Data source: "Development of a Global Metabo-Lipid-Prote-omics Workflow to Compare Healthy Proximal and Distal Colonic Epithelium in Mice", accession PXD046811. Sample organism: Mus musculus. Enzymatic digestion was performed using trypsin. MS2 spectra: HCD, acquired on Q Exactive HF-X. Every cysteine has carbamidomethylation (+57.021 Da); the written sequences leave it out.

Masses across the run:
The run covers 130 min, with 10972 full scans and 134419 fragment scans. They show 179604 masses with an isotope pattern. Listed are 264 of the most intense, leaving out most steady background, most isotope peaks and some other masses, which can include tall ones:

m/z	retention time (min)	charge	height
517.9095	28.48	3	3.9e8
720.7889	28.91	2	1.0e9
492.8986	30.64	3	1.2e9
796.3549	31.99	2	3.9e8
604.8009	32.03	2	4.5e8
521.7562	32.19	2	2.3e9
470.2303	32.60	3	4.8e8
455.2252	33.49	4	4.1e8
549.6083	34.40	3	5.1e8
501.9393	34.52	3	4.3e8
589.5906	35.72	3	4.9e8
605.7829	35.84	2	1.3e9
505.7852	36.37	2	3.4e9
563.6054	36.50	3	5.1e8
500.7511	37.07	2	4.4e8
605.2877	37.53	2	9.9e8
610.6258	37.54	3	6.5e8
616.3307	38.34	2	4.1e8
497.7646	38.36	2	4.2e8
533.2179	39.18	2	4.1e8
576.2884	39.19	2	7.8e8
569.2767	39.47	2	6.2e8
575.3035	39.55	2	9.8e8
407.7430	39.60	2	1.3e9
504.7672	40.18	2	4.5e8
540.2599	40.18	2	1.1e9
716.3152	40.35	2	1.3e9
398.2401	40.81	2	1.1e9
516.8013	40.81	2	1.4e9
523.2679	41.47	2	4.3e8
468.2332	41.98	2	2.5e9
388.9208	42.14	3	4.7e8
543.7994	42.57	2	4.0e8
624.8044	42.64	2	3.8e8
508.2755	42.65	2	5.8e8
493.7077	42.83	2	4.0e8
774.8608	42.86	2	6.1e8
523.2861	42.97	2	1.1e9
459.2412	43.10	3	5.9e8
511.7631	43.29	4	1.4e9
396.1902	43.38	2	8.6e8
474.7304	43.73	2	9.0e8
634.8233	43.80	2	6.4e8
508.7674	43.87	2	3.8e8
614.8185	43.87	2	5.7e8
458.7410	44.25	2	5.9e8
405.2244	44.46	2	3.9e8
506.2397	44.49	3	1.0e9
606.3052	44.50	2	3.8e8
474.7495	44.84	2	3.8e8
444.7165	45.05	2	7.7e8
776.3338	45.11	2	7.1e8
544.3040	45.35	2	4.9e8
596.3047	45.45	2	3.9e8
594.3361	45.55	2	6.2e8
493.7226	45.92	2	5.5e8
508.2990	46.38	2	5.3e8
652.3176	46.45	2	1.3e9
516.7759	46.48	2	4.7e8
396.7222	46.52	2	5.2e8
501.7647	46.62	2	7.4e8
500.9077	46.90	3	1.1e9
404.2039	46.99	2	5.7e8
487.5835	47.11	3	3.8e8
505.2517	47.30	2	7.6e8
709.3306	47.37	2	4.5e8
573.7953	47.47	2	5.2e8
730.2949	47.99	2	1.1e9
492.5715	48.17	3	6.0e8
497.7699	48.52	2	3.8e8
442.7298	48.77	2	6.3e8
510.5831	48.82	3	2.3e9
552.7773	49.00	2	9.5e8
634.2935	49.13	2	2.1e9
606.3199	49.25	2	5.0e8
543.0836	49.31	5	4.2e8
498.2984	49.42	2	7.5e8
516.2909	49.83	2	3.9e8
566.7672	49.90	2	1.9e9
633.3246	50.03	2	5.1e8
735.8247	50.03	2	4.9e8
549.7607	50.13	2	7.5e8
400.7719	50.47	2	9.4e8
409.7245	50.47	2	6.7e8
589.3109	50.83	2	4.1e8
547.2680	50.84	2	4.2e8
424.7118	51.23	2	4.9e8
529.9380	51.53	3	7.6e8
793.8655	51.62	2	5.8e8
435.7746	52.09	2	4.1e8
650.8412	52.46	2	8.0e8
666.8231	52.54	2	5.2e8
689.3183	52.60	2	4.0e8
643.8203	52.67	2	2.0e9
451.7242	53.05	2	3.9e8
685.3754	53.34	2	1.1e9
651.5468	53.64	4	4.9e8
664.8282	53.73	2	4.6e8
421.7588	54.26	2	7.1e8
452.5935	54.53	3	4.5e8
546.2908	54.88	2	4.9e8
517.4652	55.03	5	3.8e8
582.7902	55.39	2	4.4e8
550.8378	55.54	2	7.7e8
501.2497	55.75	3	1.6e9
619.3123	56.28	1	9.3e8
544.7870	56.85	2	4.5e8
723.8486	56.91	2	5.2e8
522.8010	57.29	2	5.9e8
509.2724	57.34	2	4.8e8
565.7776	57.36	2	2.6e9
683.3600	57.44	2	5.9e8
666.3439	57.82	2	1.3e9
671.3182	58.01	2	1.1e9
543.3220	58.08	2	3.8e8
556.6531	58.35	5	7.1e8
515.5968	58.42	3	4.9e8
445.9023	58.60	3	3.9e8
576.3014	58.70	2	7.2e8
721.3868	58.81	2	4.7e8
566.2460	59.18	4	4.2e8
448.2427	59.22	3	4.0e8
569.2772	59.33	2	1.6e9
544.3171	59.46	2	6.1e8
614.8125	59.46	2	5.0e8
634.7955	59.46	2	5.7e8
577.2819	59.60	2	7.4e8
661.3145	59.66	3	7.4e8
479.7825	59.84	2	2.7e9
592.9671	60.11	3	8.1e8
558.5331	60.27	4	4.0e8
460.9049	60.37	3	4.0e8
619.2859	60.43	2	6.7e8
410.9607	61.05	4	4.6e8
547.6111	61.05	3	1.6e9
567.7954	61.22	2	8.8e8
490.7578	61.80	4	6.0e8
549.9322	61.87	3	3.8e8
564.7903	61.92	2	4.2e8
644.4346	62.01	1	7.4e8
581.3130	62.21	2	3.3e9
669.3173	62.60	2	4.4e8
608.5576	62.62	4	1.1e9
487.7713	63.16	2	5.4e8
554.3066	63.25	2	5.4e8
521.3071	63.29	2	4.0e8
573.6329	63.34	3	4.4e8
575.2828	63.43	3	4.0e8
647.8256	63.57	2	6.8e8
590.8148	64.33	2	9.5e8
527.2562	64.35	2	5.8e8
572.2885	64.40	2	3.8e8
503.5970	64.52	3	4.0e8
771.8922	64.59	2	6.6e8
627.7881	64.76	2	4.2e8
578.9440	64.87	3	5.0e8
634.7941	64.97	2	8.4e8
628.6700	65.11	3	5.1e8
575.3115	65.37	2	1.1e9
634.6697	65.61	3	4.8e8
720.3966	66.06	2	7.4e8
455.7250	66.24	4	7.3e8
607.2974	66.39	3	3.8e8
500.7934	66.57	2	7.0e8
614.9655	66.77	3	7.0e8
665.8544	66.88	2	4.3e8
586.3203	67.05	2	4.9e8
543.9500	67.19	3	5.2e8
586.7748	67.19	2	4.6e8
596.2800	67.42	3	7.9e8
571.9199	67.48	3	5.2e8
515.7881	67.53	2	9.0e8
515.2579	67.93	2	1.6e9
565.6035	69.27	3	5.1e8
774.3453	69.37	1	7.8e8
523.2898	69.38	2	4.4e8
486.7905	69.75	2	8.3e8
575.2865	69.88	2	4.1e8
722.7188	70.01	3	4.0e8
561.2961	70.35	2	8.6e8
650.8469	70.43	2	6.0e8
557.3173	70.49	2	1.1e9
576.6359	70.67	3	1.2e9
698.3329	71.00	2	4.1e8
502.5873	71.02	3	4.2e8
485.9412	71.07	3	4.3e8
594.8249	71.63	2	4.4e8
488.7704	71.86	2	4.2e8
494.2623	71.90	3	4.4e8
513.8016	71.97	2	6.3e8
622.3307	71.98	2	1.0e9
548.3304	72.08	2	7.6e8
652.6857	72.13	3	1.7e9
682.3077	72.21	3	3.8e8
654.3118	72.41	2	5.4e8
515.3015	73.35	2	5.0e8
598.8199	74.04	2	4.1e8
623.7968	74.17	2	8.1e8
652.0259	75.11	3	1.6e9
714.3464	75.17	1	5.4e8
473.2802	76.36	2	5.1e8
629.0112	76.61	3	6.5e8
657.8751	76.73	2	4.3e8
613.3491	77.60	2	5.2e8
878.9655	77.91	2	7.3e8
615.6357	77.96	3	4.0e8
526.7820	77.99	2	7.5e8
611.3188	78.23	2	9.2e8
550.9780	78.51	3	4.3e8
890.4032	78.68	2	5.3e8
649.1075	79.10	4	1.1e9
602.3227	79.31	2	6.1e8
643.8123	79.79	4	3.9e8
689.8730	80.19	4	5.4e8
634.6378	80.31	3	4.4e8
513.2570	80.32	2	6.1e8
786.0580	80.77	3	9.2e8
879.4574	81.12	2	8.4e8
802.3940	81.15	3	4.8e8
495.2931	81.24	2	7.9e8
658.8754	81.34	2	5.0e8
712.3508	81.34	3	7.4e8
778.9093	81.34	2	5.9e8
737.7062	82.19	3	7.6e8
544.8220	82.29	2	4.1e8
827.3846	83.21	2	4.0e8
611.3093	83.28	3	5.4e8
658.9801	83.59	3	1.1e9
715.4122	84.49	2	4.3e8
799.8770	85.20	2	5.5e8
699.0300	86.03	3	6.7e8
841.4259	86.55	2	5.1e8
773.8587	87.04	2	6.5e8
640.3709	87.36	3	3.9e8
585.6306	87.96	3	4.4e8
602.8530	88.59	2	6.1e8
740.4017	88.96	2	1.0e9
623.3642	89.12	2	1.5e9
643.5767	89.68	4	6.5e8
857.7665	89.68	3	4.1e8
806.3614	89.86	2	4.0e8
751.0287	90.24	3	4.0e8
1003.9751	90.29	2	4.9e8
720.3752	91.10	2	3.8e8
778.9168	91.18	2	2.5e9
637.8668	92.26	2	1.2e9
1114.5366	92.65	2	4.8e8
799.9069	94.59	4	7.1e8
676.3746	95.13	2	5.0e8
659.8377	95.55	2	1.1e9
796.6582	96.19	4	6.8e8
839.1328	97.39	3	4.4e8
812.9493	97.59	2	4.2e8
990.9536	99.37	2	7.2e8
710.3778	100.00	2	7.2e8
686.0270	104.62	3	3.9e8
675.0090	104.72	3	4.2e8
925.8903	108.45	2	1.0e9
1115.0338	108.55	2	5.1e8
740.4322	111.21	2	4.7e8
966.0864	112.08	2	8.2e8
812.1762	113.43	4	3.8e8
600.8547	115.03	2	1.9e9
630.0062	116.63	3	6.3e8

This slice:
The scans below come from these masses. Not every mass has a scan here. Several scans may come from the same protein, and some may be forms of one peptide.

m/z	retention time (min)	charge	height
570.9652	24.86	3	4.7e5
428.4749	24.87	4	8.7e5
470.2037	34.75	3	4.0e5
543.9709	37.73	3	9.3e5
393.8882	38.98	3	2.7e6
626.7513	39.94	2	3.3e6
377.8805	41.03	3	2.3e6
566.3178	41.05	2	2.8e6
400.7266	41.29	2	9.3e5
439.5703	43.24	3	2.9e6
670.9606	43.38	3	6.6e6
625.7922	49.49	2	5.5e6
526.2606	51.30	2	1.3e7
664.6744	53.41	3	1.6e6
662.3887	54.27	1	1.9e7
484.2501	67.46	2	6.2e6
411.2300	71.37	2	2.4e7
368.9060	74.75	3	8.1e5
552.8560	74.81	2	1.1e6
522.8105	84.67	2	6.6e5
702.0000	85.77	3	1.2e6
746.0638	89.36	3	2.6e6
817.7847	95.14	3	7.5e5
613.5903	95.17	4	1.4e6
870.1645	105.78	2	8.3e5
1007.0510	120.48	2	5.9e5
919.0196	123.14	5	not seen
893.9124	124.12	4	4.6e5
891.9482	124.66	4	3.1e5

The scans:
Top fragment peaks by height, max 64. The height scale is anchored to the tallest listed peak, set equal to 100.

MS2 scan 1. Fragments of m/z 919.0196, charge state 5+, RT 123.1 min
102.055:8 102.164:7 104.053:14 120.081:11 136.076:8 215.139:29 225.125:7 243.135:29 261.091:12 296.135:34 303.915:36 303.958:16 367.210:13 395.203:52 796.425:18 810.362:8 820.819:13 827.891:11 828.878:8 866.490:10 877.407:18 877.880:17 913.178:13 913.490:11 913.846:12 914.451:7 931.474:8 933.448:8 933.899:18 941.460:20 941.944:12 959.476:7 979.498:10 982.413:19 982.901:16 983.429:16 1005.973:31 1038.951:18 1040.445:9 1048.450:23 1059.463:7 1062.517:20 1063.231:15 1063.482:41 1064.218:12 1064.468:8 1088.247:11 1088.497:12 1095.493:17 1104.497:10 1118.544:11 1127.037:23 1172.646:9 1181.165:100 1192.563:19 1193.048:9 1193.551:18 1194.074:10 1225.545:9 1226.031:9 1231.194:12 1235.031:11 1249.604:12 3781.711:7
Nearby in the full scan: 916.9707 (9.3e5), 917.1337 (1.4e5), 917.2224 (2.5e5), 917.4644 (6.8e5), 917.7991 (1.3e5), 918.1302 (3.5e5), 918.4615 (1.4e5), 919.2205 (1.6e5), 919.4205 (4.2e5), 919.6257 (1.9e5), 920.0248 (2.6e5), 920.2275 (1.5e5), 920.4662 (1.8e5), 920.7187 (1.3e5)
Peptide matches:
* EIVPYNMAHNAEHEACDLLMEIEQVDMLEKDIDENAYAK: probable
Source protein: 26S proteasome non-ATPase regulatory subunit 2 (Psmd2, Q8VDM4)
Marked peaks:
- 102.055: a1
- 104.053: Imm-M
- 136.076: Imm-Y
- 215.139: a2
- 225.125: b2-18
- 243.135: b2
- 810.362: y7
- 827.891: y14^2
- 877.407: y15^2
- 933.899: b16^2
- 941.460: y16^2
- 982.413: b17-18^2
- 982.901: b17-17^2
- 1005.973: y17^2
- 1038.951: b18-18^2
- 1062.517: y18^2
- 1095.493: b19-18^2
- 1104.497: b19^2
- 1127.037: y19^2
- 1192.563: y20^2
- 1225.545: b21-18^2
- 1226.031: b21-17^2
- 3781.711: b32

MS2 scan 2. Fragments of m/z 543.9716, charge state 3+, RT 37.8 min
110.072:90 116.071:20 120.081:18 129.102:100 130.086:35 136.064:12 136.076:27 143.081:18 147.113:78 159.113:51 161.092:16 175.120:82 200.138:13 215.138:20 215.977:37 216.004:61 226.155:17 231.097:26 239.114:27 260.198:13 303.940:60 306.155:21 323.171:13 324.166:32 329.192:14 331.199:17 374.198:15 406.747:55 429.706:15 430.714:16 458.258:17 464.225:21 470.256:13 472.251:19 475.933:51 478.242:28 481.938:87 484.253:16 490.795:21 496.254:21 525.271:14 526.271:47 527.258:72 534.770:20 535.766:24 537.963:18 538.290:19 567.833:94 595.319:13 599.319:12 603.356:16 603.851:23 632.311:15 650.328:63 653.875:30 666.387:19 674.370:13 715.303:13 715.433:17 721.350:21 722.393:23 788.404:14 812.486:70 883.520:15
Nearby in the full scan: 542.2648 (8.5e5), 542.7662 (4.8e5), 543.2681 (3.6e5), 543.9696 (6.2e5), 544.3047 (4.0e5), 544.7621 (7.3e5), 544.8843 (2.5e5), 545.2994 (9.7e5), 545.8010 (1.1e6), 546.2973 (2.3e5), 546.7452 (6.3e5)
Peptide matches:
* SVHTAPGPAPKEPTIK: confident
Source protein: Cordon-bleu protein-like 1 (Cobll1, Q3UMF0)
Marked peaks:
- 110.072: Imm-H
- 129.102: y1-18
- 130.086: y1-17
- 147.113: y1
- 159.113: a2
- 215.138: internal TI
- 226.155: internal PK
- 239.114: internal HT
- 260.198: y2
- 306.155: b3-18
- 323.171: internal APGP
- 324.166: b3
- 374.198: b8^2
- 406.747: y7^2
- 478.242: b5-18
- 481.938: y14^3
- 490.795: y9^2
- 496.254: b5
- 537.963: precursor-18^3
- 538.290: precursor-17^3
- 567.833: y11^2
- 603.356: y12^2
- 632.311: b7-18
- 650.328: b7
- 653.875: y13^2
- 666.387: internal PKEPTI
- 715.433: y6
- 722.393: y14^2
- 812.486: y7
- 883.520: y8

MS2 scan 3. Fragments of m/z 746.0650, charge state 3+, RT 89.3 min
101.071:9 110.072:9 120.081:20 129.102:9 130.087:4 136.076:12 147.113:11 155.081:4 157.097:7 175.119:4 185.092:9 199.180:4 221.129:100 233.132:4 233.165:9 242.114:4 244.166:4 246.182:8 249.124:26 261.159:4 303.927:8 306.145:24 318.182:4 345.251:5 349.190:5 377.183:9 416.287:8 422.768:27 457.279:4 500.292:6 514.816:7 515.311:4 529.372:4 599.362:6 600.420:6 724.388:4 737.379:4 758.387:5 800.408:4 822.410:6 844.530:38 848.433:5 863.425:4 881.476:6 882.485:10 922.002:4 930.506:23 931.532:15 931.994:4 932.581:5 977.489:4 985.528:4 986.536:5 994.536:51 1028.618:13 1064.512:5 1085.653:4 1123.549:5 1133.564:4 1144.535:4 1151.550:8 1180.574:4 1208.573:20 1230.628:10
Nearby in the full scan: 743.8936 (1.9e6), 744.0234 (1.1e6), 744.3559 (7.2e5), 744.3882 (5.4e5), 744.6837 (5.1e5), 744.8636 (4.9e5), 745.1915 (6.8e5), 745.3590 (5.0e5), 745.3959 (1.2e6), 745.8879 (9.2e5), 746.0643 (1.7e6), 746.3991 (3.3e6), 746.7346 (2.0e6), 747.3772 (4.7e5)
Peptide matches:
* TFGAPRPYSSSGPSPFALAVVK: confident
Source protein: Cordon-bleu protein-like 1 (Cobll1, Q3UMF0)
Marked peaks:
- 120.081: Imm-F
- 129.102: y1-18
- 130.087: y1-17
- 136.076: Imm-Y
- 147.113: y1
- 155.081: internal GP
- 157.097: internal PS-28
- 185.092: internal PS
- 221.129: a2
- 242.114: internal SGP
- 246.182: y2
- 249.124: b2
- 306.145: b3
- 345.251: y3
- 349.190: a4
- 377.183: b4
- 416.287: y4
- 422.768: y8^2
- 457.279: y9-18^2
- 514.816: y10^2
- 529.372: y5
- 844.530: y8
- 930.506: y18^2
- 977.489: b9
- 985.528: y20-18^2
- 994.536: y20^2
- 1028.618: y10
- 1064.512: b10
- 1123.549: a11
- 1151.550: b11
- 1180.574: a12
- 1208.573: b12

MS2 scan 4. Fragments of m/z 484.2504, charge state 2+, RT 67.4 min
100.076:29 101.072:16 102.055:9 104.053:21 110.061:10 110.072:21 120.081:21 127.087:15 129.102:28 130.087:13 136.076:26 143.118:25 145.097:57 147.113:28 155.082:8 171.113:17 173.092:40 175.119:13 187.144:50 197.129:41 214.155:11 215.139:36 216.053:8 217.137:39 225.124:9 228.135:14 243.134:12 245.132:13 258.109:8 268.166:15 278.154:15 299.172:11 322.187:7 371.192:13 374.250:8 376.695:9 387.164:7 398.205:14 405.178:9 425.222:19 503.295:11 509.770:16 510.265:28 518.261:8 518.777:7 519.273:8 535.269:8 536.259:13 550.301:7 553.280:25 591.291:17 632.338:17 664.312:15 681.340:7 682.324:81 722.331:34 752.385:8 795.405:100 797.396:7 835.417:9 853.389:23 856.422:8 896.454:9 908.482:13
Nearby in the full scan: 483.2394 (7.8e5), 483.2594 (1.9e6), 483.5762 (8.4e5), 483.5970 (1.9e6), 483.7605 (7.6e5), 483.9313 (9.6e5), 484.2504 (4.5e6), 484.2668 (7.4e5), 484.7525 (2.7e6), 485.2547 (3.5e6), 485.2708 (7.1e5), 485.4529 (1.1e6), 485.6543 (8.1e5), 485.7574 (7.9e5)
Peptide matches:
* ATIEQFMK: confident
Source protein: BAG family molecular chaperone regulator 1 (Bag1, Q60739)
Marked peaks:
- 101.072: Imm-Q
- 102.055: Imm-E
- 104.053: Imm-M
- 120.081: Imm-F
- 129.102: y1-18
- 130.087: y1-17
- 145.097: a2
- 147.113: y1
- 155.082: b2-18
- 173.092: b2
- 268.166: b3-18
- 278.154: y2
- 371.192: internal IEQ
- 387.164: internal EQF-18
- 398.205: y6^2
- 405.178: internal EQF
- 425.222: y3
- 518.261: internal IEQF
- 535.269: y4-18
- 536.259: y4-17
- 553.280: y4
- 664.312: y5-18
- 682.324: y5
- 795.405: y6
- 896.454: y7

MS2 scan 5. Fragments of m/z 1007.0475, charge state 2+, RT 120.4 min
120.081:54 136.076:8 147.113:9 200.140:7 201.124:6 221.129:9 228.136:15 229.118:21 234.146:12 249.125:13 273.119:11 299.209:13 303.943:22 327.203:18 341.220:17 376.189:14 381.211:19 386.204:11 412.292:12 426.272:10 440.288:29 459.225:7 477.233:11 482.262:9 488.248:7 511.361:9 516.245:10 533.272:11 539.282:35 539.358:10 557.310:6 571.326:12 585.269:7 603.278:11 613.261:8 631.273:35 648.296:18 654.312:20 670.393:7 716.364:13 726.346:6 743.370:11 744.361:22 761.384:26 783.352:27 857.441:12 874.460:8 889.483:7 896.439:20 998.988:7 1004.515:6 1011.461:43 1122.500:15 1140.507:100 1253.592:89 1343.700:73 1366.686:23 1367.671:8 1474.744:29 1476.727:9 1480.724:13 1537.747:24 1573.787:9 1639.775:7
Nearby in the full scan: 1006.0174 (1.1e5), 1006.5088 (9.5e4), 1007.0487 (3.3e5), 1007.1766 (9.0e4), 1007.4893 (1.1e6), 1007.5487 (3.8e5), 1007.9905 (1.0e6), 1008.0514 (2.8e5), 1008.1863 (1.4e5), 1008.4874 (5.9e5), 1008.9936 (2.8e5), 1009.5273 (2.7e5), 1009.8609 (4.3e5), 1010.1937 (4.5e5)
Peptide matches:
* VGGILVMPIEDQLTQIMR: probable
Source protein: Protein-L-isoaspartate O-methyltransferase domain-containing protein 1 (Pcmtd1, P59913)
Marked peaks:
- 299.209: a4
- 327.203: b4
- 412.292: a5
- 440.288: b5
- 511.361: a6
- 539.358: b6
- 670.393: b7
- 889.483: y7
- 1004.515: y8
- 1343.700: y11
- 1474.744: y12
- 1573.787: y13
Likely also present: LDFTGNLIEDIEDGTFSK, charge 2, m/z 1007.49; its peaks: y1 147.113, b2 229.118, y2 234.146, b3 376.189, y3 381.211, b4 477.233, y4 482.262, y5 539.282, b6 648.296, y6 654.312, b7 761.384, y7 783.352, y8 896.439, y9 1011.461, y10 1140.507, y11 1253.592, y13 1480.724, y14 1537.747

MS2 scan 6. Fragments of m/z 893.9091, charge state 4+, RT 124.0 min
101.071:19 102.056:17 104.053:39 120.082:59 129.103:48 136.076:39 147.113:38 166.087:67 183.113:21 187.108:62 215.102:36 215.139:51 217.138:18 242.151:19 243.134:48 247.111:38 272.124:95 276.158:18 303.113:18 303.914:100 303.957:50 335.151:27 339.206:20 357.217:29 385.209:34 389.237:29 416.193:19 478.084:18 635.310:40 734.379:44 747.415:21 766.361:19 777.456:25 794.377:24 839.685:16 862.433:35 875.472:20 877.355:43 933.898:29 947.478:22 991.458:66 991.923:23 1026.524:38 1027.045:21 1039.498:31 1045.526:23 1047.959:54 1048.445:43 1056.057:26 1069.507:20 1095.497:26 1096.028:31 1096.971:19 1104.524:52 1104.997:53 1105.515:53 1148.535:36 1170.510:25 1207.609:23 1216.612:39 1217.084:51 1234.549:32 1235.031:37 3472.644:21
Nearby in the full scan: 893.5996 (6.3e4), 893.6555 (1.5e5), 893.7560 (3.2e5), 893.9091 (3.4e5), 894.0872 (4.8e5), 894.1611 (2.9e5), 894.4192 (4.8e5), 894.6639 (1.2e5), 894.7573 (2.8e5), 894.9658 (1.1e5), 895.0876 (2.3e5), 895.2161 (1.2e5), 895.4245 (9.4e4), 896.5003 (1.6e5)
Peptide matches:
* EIVPYNMAHN[Deamidated]AEHEACDLLMEIEQVDMLEK: unlikely
* EIVPYN[Deamidated]MAHNAEHEACDLLMEIEQVDMLEK: unlikely
The peaks do not settle the modification site.
Source protein: 26S proteasome non-ATPase regulatory subunit 2 (Psmd2, Q8VDM4), if the peptide is right
Marked peaks, assuming the first:
- 101.071: Imm-Q
- 102.056: a1
- 104.053: Imm-M
- 129.103: y1-18
- 136.076: Imm-Y
- 147.113: y1
- 215.139: a2
- 243.134: b2
- 276.158: y2
- 389.237: y3
- 635.310: y5
- 734.379: y6
- 862.433: y7
- 991.458: y8
- 991.923: b17^2
- 1048.445: b18^2
- 1104.997: b19^2
- 1148.535: y29^3
- 1170.510: b10
- 1235.031: b21^2

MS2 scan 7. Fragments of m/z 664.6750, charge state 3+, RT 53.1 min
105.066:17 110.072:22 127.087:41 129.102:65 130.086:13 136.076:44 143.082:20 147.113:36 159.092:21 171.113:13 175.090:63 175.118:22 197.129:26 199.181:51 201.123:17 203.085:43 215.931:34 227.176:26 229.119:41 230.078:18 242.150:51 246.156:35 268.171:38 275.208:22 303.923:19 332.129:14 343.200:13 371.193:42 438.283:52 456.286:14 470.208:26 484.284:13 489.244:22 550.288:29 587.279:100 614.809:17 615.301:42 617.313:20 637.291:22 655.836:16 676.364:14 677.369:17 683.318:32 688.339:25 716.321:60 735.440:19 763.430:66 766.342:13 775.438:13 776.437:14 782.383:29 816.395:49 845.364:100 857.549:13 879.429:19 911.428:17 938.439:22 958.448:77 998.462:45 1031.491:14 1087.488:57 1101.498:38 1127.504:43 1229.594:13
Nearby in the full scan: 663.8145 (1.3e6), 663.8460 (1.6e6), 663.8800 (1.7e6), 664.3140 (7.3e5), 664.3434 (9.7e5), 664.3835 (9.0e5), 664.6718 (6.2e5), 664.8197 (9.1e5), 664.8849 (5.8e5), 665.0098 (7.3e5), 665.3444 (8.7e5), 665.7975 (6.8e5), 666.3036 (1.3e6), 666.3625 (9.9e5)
Peptide matches:
* RAPLPPMPTSQGAAQGQER: confident
Source protein: Cordon-bleu protein-like 1 (Cobll1, Q3UMF0)
Marked peaks:
- 175.118: y1
- 268.171: b5^2
- 371.193: y7-18^2
- 438.283: b4
- 489.244: y4
- 615.301: y12^2
- 617.313: b12^2
- 688.339: y6
- 735.440: a7
- 763.430: b7
- 816.395: y8
- 1031.491: y10
- 1229.594: y12

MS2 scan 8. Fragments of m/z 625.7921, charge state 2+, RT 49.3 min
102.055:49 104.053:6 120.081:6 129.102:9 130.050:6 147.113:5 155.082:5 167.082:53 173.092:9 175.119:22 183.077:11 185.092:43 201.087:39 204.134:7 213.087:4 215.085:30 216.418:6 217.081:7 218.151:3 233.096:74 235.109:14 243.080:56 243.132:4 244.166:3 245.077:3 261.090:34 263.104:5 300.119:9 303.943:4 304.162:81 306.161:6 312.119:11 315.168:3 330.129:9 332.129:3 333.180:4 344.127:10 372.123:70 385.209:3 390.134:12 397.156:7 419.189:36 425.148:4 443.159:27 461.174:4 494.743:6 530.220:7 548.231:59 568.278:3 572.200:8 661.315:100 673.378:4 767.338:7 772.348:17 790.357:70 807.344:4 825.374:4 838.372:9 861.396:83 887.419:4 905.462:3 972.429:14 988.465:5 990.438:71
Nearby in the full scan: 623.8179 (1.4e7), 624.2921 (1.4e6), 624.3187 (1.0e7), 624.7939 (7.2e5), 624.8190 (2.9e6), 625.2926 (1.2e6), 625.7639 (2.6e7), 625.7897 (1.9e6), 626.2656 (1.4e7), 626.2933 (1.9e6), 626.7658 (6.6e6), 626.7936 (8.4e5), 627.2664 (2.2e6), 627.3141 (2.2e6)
Peptide matches:
* SPDIASASTDMR: probable
Source protein: Cordon-bleu protein-like 1 (Cobll1, Q3UMF0)
Marked peaks:
- 104.053: Imm-M
- 167.082: b2-18
- 175.119: y1
- 185.092: b2
- 300.119: b3
- 306.161: y2
- 767.338: y7
- 838.372: y8
Likely also present: EMEAELEDER, charge 2, m/z 625.76; its peaks: b2 261.090, y2 304.162, b3 390.134, y3 419.189, b4 461.174, y4 548.231, y5 661.315, y6 790.357, y7 861.396, y8 990.438

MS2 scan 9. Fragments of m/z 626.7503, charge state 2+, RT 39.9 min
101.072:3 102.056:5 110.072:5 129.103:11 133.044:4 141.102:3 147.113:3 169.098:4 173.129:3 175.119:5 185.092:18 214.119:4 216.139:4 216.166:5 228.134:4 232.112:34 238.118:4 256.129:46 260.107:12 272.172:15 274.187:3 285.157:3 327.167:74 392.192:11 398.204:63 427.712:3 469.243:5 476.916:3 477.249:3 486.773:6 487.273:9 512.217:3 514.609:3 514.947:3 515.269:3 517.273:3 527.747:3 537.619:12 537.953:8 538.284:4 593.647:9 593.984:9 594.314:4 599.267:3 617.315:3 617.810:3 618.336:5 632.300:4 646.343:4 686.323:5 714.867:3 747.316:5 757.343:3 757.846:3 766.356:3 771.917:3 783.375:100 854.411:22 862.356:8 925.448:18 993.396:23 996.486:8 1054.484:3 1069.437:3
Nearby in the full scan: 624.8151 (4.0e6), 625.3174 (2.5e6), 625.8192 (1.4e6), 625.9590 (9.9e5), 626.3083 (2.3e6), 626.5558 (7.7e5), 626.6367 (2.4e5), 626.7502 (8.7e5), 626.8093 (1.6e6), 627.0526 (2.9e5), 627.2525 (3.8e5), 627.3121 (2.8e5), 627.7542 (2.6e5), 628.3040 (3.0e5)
Peptide matches:
* CVMDDDNEVR: confident
Source protein: Coatomer subunit gamma-1 (Copg1, Q9QZE5)
Marked peaks:
- 102.056: Imm-E
- 133.044: a1
- 175.119: y1
- 232.112: a2
- 260.107: b2
- 274.187: y2
- 517.273: y4
- 632.300: y5
- 862.356: y7
- 993.396: y8

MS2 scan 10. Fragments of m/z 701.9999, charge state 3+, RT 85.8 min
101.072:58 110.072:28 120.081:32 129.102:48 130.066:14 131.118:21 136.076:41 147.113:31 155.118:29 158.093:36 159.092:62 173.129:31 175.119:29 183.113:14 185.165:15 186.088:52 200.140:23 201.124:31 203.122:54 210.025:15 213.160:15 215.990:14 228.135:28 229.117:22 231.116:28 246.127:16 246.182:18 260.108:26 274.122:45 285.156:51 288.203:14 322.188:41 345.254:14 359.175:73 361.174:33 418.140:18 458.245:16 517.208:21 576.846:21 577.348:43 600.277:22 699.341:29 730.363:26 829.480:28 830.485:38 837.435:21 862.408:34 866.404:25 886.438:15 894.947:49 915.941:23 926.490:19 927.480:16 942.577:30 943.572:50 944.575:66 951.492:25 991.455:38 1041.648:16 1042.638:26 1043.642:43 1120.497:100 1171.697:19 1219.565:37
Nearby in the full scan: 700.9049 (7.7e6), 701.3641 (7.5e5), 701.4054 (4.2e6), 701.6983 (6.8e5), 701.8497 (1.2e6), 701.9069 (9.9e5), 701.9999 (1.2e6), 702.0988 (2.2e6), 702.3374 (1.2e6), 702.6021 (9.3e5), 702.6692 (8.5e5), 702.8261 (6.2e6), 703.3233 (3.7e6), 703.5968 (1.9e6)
Peptide matches:
* LCVSDVFKDQGSGFCVTGK: possible
Source protein: HBS1-like protein (Hbs1l, Q69ZS7), if the peptide is right
Marked peaks:
- 101.072: Imm-Q
- 120.081: Imm-F
- 129.102: y1-18
- 147.113: y1
- 246.127: a2
- 274.122: b2
- 866.404: y16^2
- 915.941: y17^2
Likely also present: NAVEEYVYDFR, charge 2, m/z 702.82; its peaks: y1 175.119, b2 186.088, b3 285.156, y2 322.188, y4 600.277, y5 699.341, y6 862.408, y7 991.455, y8 1120.497, y9 1219.565

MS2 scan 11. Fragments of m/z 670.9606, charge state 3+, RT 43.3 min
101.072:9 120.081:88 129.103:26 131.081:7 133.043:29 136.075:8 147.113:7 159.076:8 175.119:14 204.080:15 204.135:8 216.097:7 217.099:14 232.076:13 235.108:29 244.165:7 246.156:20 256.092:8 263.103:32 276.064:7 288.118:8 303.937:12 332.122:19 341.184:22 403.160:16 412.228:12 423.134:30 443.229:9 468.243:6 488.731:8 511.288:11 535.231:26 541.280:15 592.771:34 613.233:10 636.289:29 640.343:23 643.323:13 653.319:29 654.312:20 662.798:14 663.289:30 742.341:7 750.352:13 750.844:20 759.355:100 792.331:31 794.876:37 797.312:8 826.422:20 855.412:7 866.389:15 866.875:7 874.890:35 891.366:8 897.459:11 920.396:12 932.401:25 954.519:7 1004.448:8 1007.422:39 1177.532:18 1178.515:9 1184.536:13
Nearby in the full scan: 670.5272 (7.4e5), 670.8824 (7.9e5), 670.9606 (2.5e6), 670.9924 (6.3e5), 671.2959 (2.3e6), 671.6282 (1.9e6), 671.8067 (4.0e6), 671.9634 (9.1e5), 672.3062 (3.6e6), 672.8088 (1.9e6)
Peptide matches:
* FDCAPDKGISQEQCEAR: confident
Source protein: Lysosomal alpha-glucosidase (Gaa, P70699)
Marked peaks:
- 101.072: Imm-Q
- 120.081: Imm-F
- 133.043: Imm-C(cam)
- 175.119: y1
- 204.080: internal CA-28
- 216.097: internal SQ
- 232.076: internal CA
- 235.108: a2
- 246.156: y2
- 263.103: b2
- 276.064: internal DC
- 341.184: internal PDK
- 423.134: b3
- 511.288: internal PDKGI
- 535.231: y4
- 653.319: y11^2
- 663.289: y5
- 750.352: y13-18^2
- 750.844: y13-17^2
- 759.355: y13^2
- 792.331: y6
- 794.876: y14^2
- 874.890: y15^2
- 891.366: b8
- 920.396: y7
- 932.401: y16^2
- 1004.448: b9
- 1007.422: y8
- 1177.532: y10

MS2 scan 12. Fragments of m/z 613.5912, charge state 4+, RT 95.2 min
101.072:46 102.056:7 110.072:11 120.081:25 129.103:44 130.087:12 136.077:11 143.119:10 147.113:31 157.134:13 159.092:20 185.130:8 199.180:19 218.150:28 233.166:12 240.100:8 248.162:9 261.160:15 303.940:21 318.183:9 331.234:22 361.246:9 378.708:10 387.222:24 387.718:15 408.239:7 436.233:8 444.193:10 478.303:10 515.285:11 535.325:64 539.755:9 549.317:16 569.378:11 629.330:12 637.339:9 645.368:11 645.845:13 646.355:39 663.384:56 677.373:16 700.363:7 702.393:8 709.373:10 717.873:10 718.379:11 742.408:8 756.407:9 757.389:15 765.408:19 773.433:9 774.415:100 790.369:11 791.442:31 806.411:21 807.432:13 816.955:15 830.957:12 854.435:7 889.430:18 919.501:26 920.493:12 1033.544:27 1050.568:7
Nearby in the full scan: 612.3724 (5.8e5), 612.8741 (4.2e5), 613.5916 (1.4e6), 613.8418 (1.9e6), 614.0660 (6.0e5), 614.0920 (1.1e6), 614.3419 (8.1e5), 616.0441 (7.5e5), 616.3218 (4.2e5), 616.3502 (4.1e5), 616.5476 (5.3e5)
Peptide matches:
* IANHLQELNKELSGIQQGFLAK: confident
Source protein: BAG family molecular chaperone regulator 1 (Bag1, Q60739)
Marked peaks:
- 101.072: Imm-Q
- 102.056: Imm-E
- 110.072: Imm-H
- 120.081: Imm-F
- 129.103: y1-18
- 130.087: y1-17
- 147.113: y1
- 157.134: a2
- 185.130: b2
- 218.150: y2
- 233.166: internal FL-28
- 261.160: internal FL
- 318.183: internal GFL
- 331.234: y3
- 408.239: a4
- 436.233: b4
- 478.303: y4
- 535.325: y5
- 549.317: b5
- 645.845: b11^2
- 646.355: y6-17
- 663.384: y6
- 677.373: b6
- 702.393: b12^2
- 756.407: y20^3
- 765.408: b14-18^2
- 774.415: b14^2
- 791.442: y7
- 806.411: b7
- 830.957: b15^2
- 919.501: b8
- 1033.544: b9

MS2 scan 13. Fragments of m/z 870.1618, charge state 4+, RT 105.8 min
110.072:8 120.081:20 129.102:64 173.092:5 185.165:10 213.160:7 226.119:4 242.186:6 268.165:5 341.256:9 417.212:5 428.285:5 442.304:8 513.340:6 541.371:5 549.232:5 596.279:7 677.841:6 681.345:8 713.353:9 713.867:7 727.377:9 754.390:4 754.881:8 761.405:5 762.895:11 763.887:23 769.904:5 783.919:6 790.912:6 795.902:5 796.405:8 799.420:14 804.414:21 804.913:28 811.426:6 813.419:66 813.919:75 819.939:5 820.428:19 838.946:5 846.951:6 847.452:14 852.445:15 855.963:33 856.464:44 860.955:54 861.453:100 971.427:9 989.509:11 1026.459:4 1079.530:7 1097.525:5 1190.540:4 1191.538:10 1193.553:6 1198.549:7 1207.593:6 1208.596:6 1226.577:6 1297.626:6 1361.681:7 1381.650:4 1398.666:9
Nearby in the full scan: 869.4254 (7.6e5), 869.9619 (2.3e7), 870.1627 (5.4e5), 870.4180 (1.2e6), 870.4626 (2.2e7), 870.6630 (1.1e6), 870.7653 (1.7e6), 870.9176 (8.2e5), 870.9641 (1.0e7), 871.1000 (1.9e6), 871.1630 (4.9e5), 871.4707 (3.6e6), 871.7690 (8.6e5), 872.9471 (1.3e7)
Peptide matches: unknown

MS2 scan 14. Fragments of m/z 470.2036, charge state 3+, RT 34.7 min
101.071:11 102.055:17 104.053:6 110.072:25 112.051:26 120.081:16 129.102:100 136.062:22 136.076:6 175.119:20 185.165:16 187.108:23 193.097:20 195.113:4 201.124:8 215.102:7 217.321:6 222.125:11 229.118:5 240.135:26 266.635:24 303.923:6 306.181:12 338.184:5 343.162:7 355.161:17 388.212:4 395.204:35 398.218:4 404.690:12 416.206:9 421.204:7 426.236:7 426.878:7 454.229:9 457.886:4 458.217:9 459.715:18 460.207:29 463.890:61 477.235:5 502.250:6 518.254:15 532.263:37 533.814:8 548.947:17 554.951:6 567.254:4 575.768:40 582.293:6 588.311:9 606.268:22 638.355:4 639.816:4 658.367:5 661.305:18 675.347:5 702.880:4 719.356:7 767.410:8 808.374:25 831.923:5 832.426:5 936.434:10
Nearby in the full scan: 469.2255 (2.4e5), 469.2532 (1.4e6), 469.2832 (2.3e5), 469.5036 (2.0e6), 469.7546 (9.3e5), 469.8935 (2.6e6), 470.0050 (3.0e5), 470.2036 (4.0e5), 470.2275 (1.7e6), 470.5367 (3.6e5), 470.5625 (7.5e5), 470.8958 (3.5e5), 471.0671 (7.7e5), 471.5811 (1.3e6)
Peptide matches:
* RCVMDDDNEVR: possible
Source protein: Coatomer subunit gamma-1 (Copg1, Q9QZE5), if the peptide is right
Marked peaks:
- 102.055: Imm-E
- 104.053: Imm-M
- 175.119: y1
- 388.212: a3
- 416.206: b3

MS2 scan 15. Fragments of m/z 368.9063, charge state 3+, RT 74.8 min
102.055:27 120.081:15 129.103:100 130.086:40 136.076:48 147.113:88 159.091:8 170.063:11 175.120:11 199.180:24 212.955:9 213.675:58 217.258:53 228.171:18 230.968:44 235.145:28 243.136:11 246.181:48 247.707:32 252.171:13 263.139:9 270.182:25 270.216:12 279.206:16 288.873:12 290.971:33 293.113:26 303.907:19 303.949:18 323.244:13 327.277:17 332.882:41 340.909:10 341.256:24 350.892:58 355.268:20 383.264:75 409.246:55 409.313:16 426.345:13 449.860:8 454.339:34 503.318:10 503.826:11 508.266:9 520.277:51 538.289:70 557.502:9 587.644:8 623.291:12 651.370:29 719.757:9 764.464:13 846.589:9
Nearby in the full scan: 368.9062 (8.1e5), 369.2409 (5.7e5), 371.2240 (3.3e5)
Peptide matches:
* VKLILEYVK: confident
Source protein: COP9 signalosome complex subunit 6 (Cops6, O88545)
Marked peaks:
- 102.055: Imm-E
- 129.103: y1-18
- 130.086: y1-17
- 136.076: Imm-Y
- 147.113: y1
- 228.171: b2
- 246.181: y2
- 323.244: b3-18
- 341.256: b3
- 409.246: y3
- 426.345: a4
- 454.339: b4
- 503.318: y8^2
- 520.277: y4-18
- 538.289: y4
- 651.370: y5
- 764.464: y6

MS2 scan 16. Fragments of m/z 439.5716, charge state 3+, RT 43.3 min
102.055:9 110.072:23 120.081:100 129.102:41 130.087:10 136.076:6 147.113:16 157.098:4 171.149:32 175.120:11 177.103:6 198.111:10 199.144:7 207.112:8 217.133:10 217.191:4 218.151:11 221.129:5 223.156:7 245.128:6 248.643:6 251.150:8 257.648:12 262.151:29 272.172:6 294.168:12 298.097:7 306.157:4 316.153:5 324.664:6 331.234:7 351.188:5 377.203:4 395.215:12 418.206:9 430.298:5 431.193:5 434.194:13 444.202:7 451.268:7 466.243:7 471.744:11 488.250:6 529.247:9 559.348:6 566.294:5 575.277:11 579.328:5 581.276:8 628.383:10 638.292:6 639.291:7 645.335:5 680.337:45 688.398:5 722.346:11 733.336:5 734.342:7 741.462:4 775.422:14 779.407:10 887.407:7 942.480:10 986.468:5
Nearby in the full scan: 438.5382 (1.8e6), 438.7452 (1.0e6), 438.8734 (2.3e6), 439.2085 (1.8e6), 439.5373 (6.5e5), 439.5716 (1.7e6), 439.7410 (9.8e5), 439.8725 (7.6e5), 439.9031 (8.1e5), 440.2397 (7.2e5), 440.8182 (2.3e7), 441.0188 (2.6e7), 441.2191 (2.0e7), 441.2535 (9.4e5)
Peptide matches:
* RHTFSEEVLAK: confident
Source protein: Pentatricopeptide repeat-containing protein 2, mitochondrial (Ptcd2, Q8R3K3)
Marked peaks:
- 102.055: Imm-E
- 110.072: Imm-H
- 120.081: Imm-F
- 129.102: y1-18
- 130.087: y1-17
- 147.113: y1
- 198.111: b3^2
- 218.151: y2
- 294.168: b2
- 306.157: b5-18^2
- 331.234: y3
- 377.203: b3-18
- 395.215: b3
- 430.298: y4
- 444.202: b7^2
- 559.348: y5
- 688.398: y6
- 775.422: y7
- 887.407: b7
- 986.468: b8

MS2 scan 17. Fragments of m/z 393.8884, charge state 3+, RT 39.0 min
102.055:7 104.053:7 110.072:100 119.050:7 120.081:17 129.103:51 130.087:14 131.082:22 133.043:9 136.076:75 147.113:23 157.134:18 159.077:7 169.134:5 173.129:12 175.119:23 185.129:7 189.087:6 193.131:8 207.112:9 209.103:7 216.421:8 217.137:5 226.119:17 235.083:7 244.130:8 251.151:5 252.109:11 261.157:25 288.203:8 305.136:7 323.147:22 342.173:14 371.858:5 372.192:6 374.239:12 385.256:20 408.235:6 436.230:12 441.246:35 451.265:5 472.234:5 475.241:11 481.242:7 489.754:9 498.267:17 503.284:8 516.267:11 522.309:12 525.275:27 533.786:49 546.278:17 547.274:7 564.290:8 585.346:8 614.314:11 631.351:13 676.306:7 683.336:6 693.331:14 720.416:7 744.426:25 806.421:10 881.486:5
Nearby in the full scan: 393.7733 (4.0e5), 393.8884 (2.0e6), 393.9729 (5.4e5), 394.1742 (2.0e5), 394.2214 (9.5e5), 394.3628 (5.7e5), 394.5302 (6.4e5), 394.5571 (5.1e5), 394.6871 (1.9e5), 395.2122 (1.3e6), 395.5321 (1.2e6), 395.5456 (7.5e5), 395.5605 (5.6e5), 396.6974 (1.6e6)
Against scan 12, this peptide measures about 1271.69 Da lighter. Recurring here: that scan's b2, b4, b7 and y1.
Peptide matches:
* IANHLQELNK: confident
Source protein: BAG family molecular chaperone regulator 1 (Bag1, Q60739)
Marked peaks:
- 102.055: Imm-E
- 110.072: Imm-H
- 129.103: y1-18
- 130.087: y1-17
- 131.082: y2^2
- 147.113: y1
- 157.134: a2
- 185.129: b2
- 244.130: y2-17
- 251.151: internal HL
- 252.109: internal NH
- 261.157: y2
- 323.147: internal ANH
- 374.239: y3
- 408.235: a4
- 436.230: b4
- 441.246: y7^2
- 489.754: y8-17^2
- 498.267: y8^2
- 503.284: y4
- 525.275: y9-17^2
- 533.786: y9^2
- 614.314: y5-17
- 744.426: y6
- 806.421: b7
- 881.486: y7

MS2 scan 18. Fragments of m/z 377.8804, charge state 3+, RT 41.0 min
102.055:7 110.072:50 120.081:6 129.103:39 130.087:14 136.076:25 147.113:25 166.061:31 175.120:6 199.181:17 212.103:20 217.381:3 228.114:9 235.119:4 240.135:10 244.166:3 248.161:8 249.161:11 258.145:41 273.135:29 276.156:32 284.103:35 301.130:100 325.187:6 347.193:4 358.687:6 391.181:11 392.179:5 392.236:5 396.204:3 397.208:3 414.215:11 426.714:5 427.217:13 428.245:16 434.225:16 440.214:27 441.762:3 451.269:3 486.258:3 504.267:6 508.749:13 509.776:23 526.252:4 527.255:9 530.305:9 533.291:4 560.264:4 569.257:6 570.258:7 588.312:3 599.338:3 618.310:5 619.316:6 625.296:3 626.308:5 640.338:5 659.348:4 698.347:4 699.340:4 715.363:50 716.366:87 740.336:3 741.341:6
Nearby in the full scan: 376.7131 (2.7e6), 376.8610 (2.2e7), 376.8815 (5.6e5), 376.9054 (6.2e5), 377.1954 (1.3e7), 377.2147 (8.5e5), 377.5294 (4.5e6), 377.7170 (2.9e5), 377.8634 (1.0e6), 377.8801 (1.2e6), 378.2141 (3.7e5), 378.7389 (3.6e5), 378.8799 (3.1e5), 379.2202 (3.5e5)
Peptide matches:
* LKDLEVSAEK: confident
Source protein: BAG family molecular chaperone regulator 1 (Bag1, Q60739)
Marked peaks:
- 102.055: Imm-E
- 129.103: y1-18
- 130.087: y1-17
- 147.113: y1
- 258.145: y2-18
- 276.156: y2
- 347.193: y3
- 434.225: y4
- 509.776: y9^2
- 533.291: y5
- 599.338: b5

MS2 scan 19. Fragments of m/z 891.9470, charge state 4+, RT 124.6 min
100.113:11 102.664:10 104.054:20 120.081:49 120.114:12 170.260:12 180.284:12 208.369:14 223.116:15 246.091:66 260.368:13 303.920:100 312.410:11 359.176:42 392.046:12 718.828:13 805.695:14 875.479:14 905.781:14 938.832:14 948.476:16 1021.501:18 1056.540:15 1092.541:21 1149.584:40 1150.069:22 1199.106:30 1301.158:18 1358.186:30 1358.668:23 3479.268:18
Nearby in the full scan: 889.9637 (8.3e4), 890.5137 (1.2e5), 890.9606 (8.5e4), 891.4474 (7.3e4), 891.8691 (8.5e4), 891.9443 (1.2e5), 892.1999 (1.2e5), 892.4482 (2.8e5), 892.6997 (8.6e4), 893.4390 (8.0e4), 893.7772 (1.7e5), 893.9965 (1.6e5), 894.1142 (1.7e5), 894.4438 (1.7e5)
Peptide matches:
* MNLASSFVNGFVNAAFGQDKLLTDDGN[Deamidated]KWLYK: possible
* MNLASSFVNGFVN[Deamidated]AAFGQDKLLTDDGNKWLYK: unlikely
* MNLASSFVNGFVNAAFGQ[Deamidated]DKLLTDDGNKWLYK: unlikely
The peaks do not settle the modification site.
Source protein: 26S proteasome non-ATPase regulatory subunit 2 (Psmd2, Q8VDM4)
Marked peaks, assuming the first:
- 104.054: Imm-M
- 120.081: Imm-F
- 246.091: b2
- 359.176: b3
- 905.781: y24^3
- 1021.501: y17^2
- 1092.541: y19^2
- 1149.584: y20^2
- 1199.106: y21^2
- 1301.158: y23^2
- 1358.186: y24^2

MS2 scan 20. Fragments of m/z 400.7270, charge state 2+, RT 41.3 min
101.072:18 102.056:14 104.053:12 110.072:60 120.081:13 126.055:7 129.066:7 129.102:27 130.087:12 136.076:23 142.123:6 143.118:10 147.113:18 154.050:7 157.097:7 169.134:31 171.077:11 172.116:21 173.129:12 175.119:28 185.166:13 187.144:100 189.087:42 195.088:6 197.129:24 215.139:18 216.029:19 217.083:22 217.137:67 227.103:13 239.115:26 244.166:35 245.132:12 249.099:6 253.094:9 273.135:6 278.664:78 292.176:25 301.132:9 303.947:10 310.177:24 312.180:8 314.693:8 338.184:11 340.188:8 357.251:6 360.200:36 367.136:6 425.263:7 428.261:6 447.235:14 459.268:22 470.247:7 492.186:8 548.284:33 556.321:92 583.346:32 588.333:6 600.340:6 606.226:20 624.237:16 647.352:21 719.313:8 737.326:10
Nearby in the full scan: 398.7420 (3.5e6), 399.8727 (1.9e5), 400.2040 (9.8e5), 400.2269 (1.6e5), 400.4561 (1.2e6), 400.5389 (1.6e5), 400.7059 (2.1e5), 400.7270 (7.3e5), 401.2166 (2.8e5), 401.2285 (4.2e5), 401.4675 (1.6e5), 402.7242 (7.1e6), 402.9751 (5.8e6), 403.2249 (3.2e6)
Peptide matches:
* MLPVGQR: probable
Source protein: Cordon-bleu protein-like 1 (Cobll1, Q3UMF0)
Marked peaks:
- 101.072: Imm-Q
- 104.053: Imm-M
- 175.119: y1
- 217.137: a2
- 245.132: b2
- 278.664: y5^2
- 360.200: y3
- 459.268: y4
- 556.321: y5

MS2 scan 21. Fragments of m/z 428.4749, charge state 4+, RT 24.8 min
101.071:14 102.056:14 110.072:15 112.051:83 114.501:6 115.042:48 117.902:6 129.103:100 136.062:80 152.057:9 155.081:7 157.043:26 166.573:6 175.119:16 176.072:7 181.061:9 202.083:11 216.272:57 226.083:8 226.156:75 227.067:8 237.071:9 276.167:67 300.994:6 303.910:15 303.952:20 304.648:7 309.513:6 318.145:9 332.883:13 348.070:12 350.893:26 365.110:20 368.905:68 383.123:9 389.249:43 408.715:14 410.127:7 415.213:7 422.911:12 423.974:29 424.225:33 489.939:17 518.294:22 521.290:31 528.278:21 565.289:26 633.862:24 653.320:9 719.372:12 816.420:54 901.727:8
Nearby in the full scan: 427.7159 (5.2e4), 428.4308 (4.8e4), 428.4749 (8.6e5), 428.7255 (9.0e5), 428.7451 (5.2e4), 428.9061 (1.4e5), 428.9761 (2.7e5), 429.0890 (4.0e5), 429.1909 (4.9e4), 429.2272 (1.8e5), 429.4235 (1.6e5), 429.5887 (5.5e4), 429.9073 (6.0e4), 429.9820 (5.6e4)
Peptide matches:
* QDSNPKPKPSNEITR: confident
Source protein: Cordon-bleu protein-like 1 (Cobll1, Q3UMF0)
Marked peaks:
- 101.071: a1
- 102.056: Imm-E
- 175.119: y1
- 226.083: b2-18
- 227.067: b2-17
- 276.167: y2
- 389.249: y3
- 408.715: y7^2
- 422.911: y11^3
- 423.974: precursor-18^4
- 424.225: precursor-18^4+i
- 489.939: y13^3
- 518.294: y4
- 521.290: y9^2
- 528.278: y14^3
- 633.862: y11^2
- 719.372: y6
- 816.420: y7

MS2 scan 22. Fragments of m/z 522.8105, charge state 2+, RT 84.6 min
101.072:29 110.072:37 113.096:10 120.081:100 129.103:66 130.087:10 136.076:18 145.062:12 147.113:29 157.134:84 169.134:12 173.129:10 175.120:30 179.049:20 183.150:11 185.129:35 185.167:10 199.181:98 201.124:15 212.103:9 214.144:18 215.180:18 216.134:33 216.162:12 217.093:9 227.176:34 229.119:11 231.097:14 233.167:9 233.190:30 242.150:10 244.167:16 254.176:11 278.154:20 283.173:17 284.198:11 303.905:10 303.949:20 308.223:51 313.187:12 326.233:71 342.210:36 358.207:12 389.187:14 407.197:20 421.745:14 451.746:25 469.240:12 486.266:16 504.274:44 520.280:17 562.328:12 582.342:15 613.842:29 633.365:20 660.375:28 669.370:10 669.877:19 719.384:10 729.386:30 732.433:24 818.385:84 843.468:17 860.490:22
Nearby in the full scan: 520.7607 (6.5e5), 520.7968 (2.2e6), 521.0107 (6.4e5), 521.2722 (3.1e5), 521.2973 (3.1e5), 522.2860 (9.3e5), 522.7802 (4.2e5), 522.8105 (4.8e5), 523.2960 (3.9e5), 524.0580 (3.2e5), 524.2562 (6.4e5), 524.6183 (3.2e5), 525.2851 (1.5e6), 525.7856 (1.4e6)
Peptide matches:
* ALQVLIEMK: confident
Source protein: Pentatricopeptide repeat-containing protein 2, mitochondrial (Ptcd2, Q8R3K3)
Marked peaks:
- 101.072: Imm-Q
- 129.103: y1-18
- 130.087: y1-17
- 147.113: y1
- 157.134: a2
- 185.129: b2
- 278.154: y2
- 313.187: b3
- 358.207: y6-17^2
- 389.187: y3-18
- 407.197: y3
- 421.745: y7-18^2
- 520.280: y4
- 633.365: y5
- 732.433: y6
- 843.468: y7-17
- 860.490: y7

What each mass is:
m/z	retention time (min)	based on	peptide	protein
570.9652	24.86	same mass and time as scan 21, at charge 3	QDSNPKPKPSNEITR	Cobll1
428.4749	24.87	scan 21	QDSNPKPKPSNEITR	Cobll1
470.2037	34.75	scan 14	RCVMDDDNEVR (uncertain)	Copg1, if the peptide is right
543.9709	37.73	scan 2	SVHTAPGPAPKEPTIK	Cobll1
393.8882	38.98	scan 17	IANHLQELNK	Bag1
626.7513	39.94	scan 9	CVMDDDNEVR	Copg1
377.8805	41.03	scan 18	LKDLEVSAEK	Bag1
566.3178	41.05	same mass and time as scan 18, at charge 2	LKDLEVSAEK	Bag1
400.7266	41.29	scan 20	MLPVGQR	Cobll1
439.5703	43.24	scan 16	RHTFSEEVLAK	Ptcd2
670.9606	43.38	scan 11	FDCAPDKGISQEQCEAR	Gaa
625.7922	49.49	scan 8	SPDIASASTDMR	Cobll1
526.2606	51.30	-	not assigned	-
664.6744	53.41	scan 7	RAPLPPMPTSQGAAQGQER	Cobll1
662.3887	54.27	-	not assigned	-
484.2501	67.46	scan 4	ATIEQFMK	Bag1
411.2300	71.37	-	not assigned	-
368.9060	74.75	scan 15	VKLILEYVK	Cops6
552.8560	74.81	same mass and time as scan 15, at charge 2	VKLILEYVK	Cops6
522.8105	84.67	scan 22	ALQVLIEMK	Ptcd2
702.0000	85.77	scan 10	LCVSDVFKDQGSGFCVTGK (uncertain)	Hbs1l, if the peptide is right
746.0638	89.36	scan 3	TFGAPRPYSSSGPSPFALAVVK	Cobll1
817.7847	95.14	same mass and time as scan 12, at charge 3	IANHLQELNKELSGIQQGFLAK	Bag1
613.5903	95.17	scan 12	IANHLQELNKELSGIQQGFLAK	Bag1
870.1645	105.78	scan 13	not assigned	-
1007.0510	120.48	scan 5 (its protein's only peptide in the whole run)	VGGILVMPIEDQLTQIMR	Pcmtd1 (rests on one peptide)
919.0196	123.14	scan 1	EIVPYNMAHNAEHEACDLLMEIEQVDMLEKDIDENAYAK	Psmd2
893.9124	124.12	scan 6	EIVPYNMAHN[Deamidated]AEHEACDLLMEIEQVDMLEK (only a guess)	Psmd2, if the peptide is right
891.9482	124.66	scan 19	MNLASSFVNGFVNAAFGQDKLLTDDGN[Deamidated]KWLYK (site uncertain)	Psmd2

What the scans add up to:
- Scans 1 and 19: 2 peptides of 26S proteasome non-ATPase regulatory subunit 2 (Psmd2, Q8VDM4). These scans cover residues 190-228 and 370-401 of its 908 residues. Scan 6 may belong here too.
- Scans 2, 3, 7, 8, 20 and 21: 6 peptides of Cordon-bleu protein-like 1 (Cobll1, Q3UMF0). These scans cover residues 338-356, 521-532, 792-806, 844-850, 969-984 and 1118-1139 of its 1273 residues.
- Scans 4, 12, 17 and 18: 4 peptides of BAG family molecular chaperone regulator 1 (Bag1, Q60739). These scans cover residues 243-274 and 290-297 of its 355 residues.
- Scans 16 and 22: 2 peptides of Pentatricopeptide repeat-containing protein 2, mitochondrial (Ptcd2, Q8R3K3). These scans cover residues 177-185 and 300-310 of its 381 residues.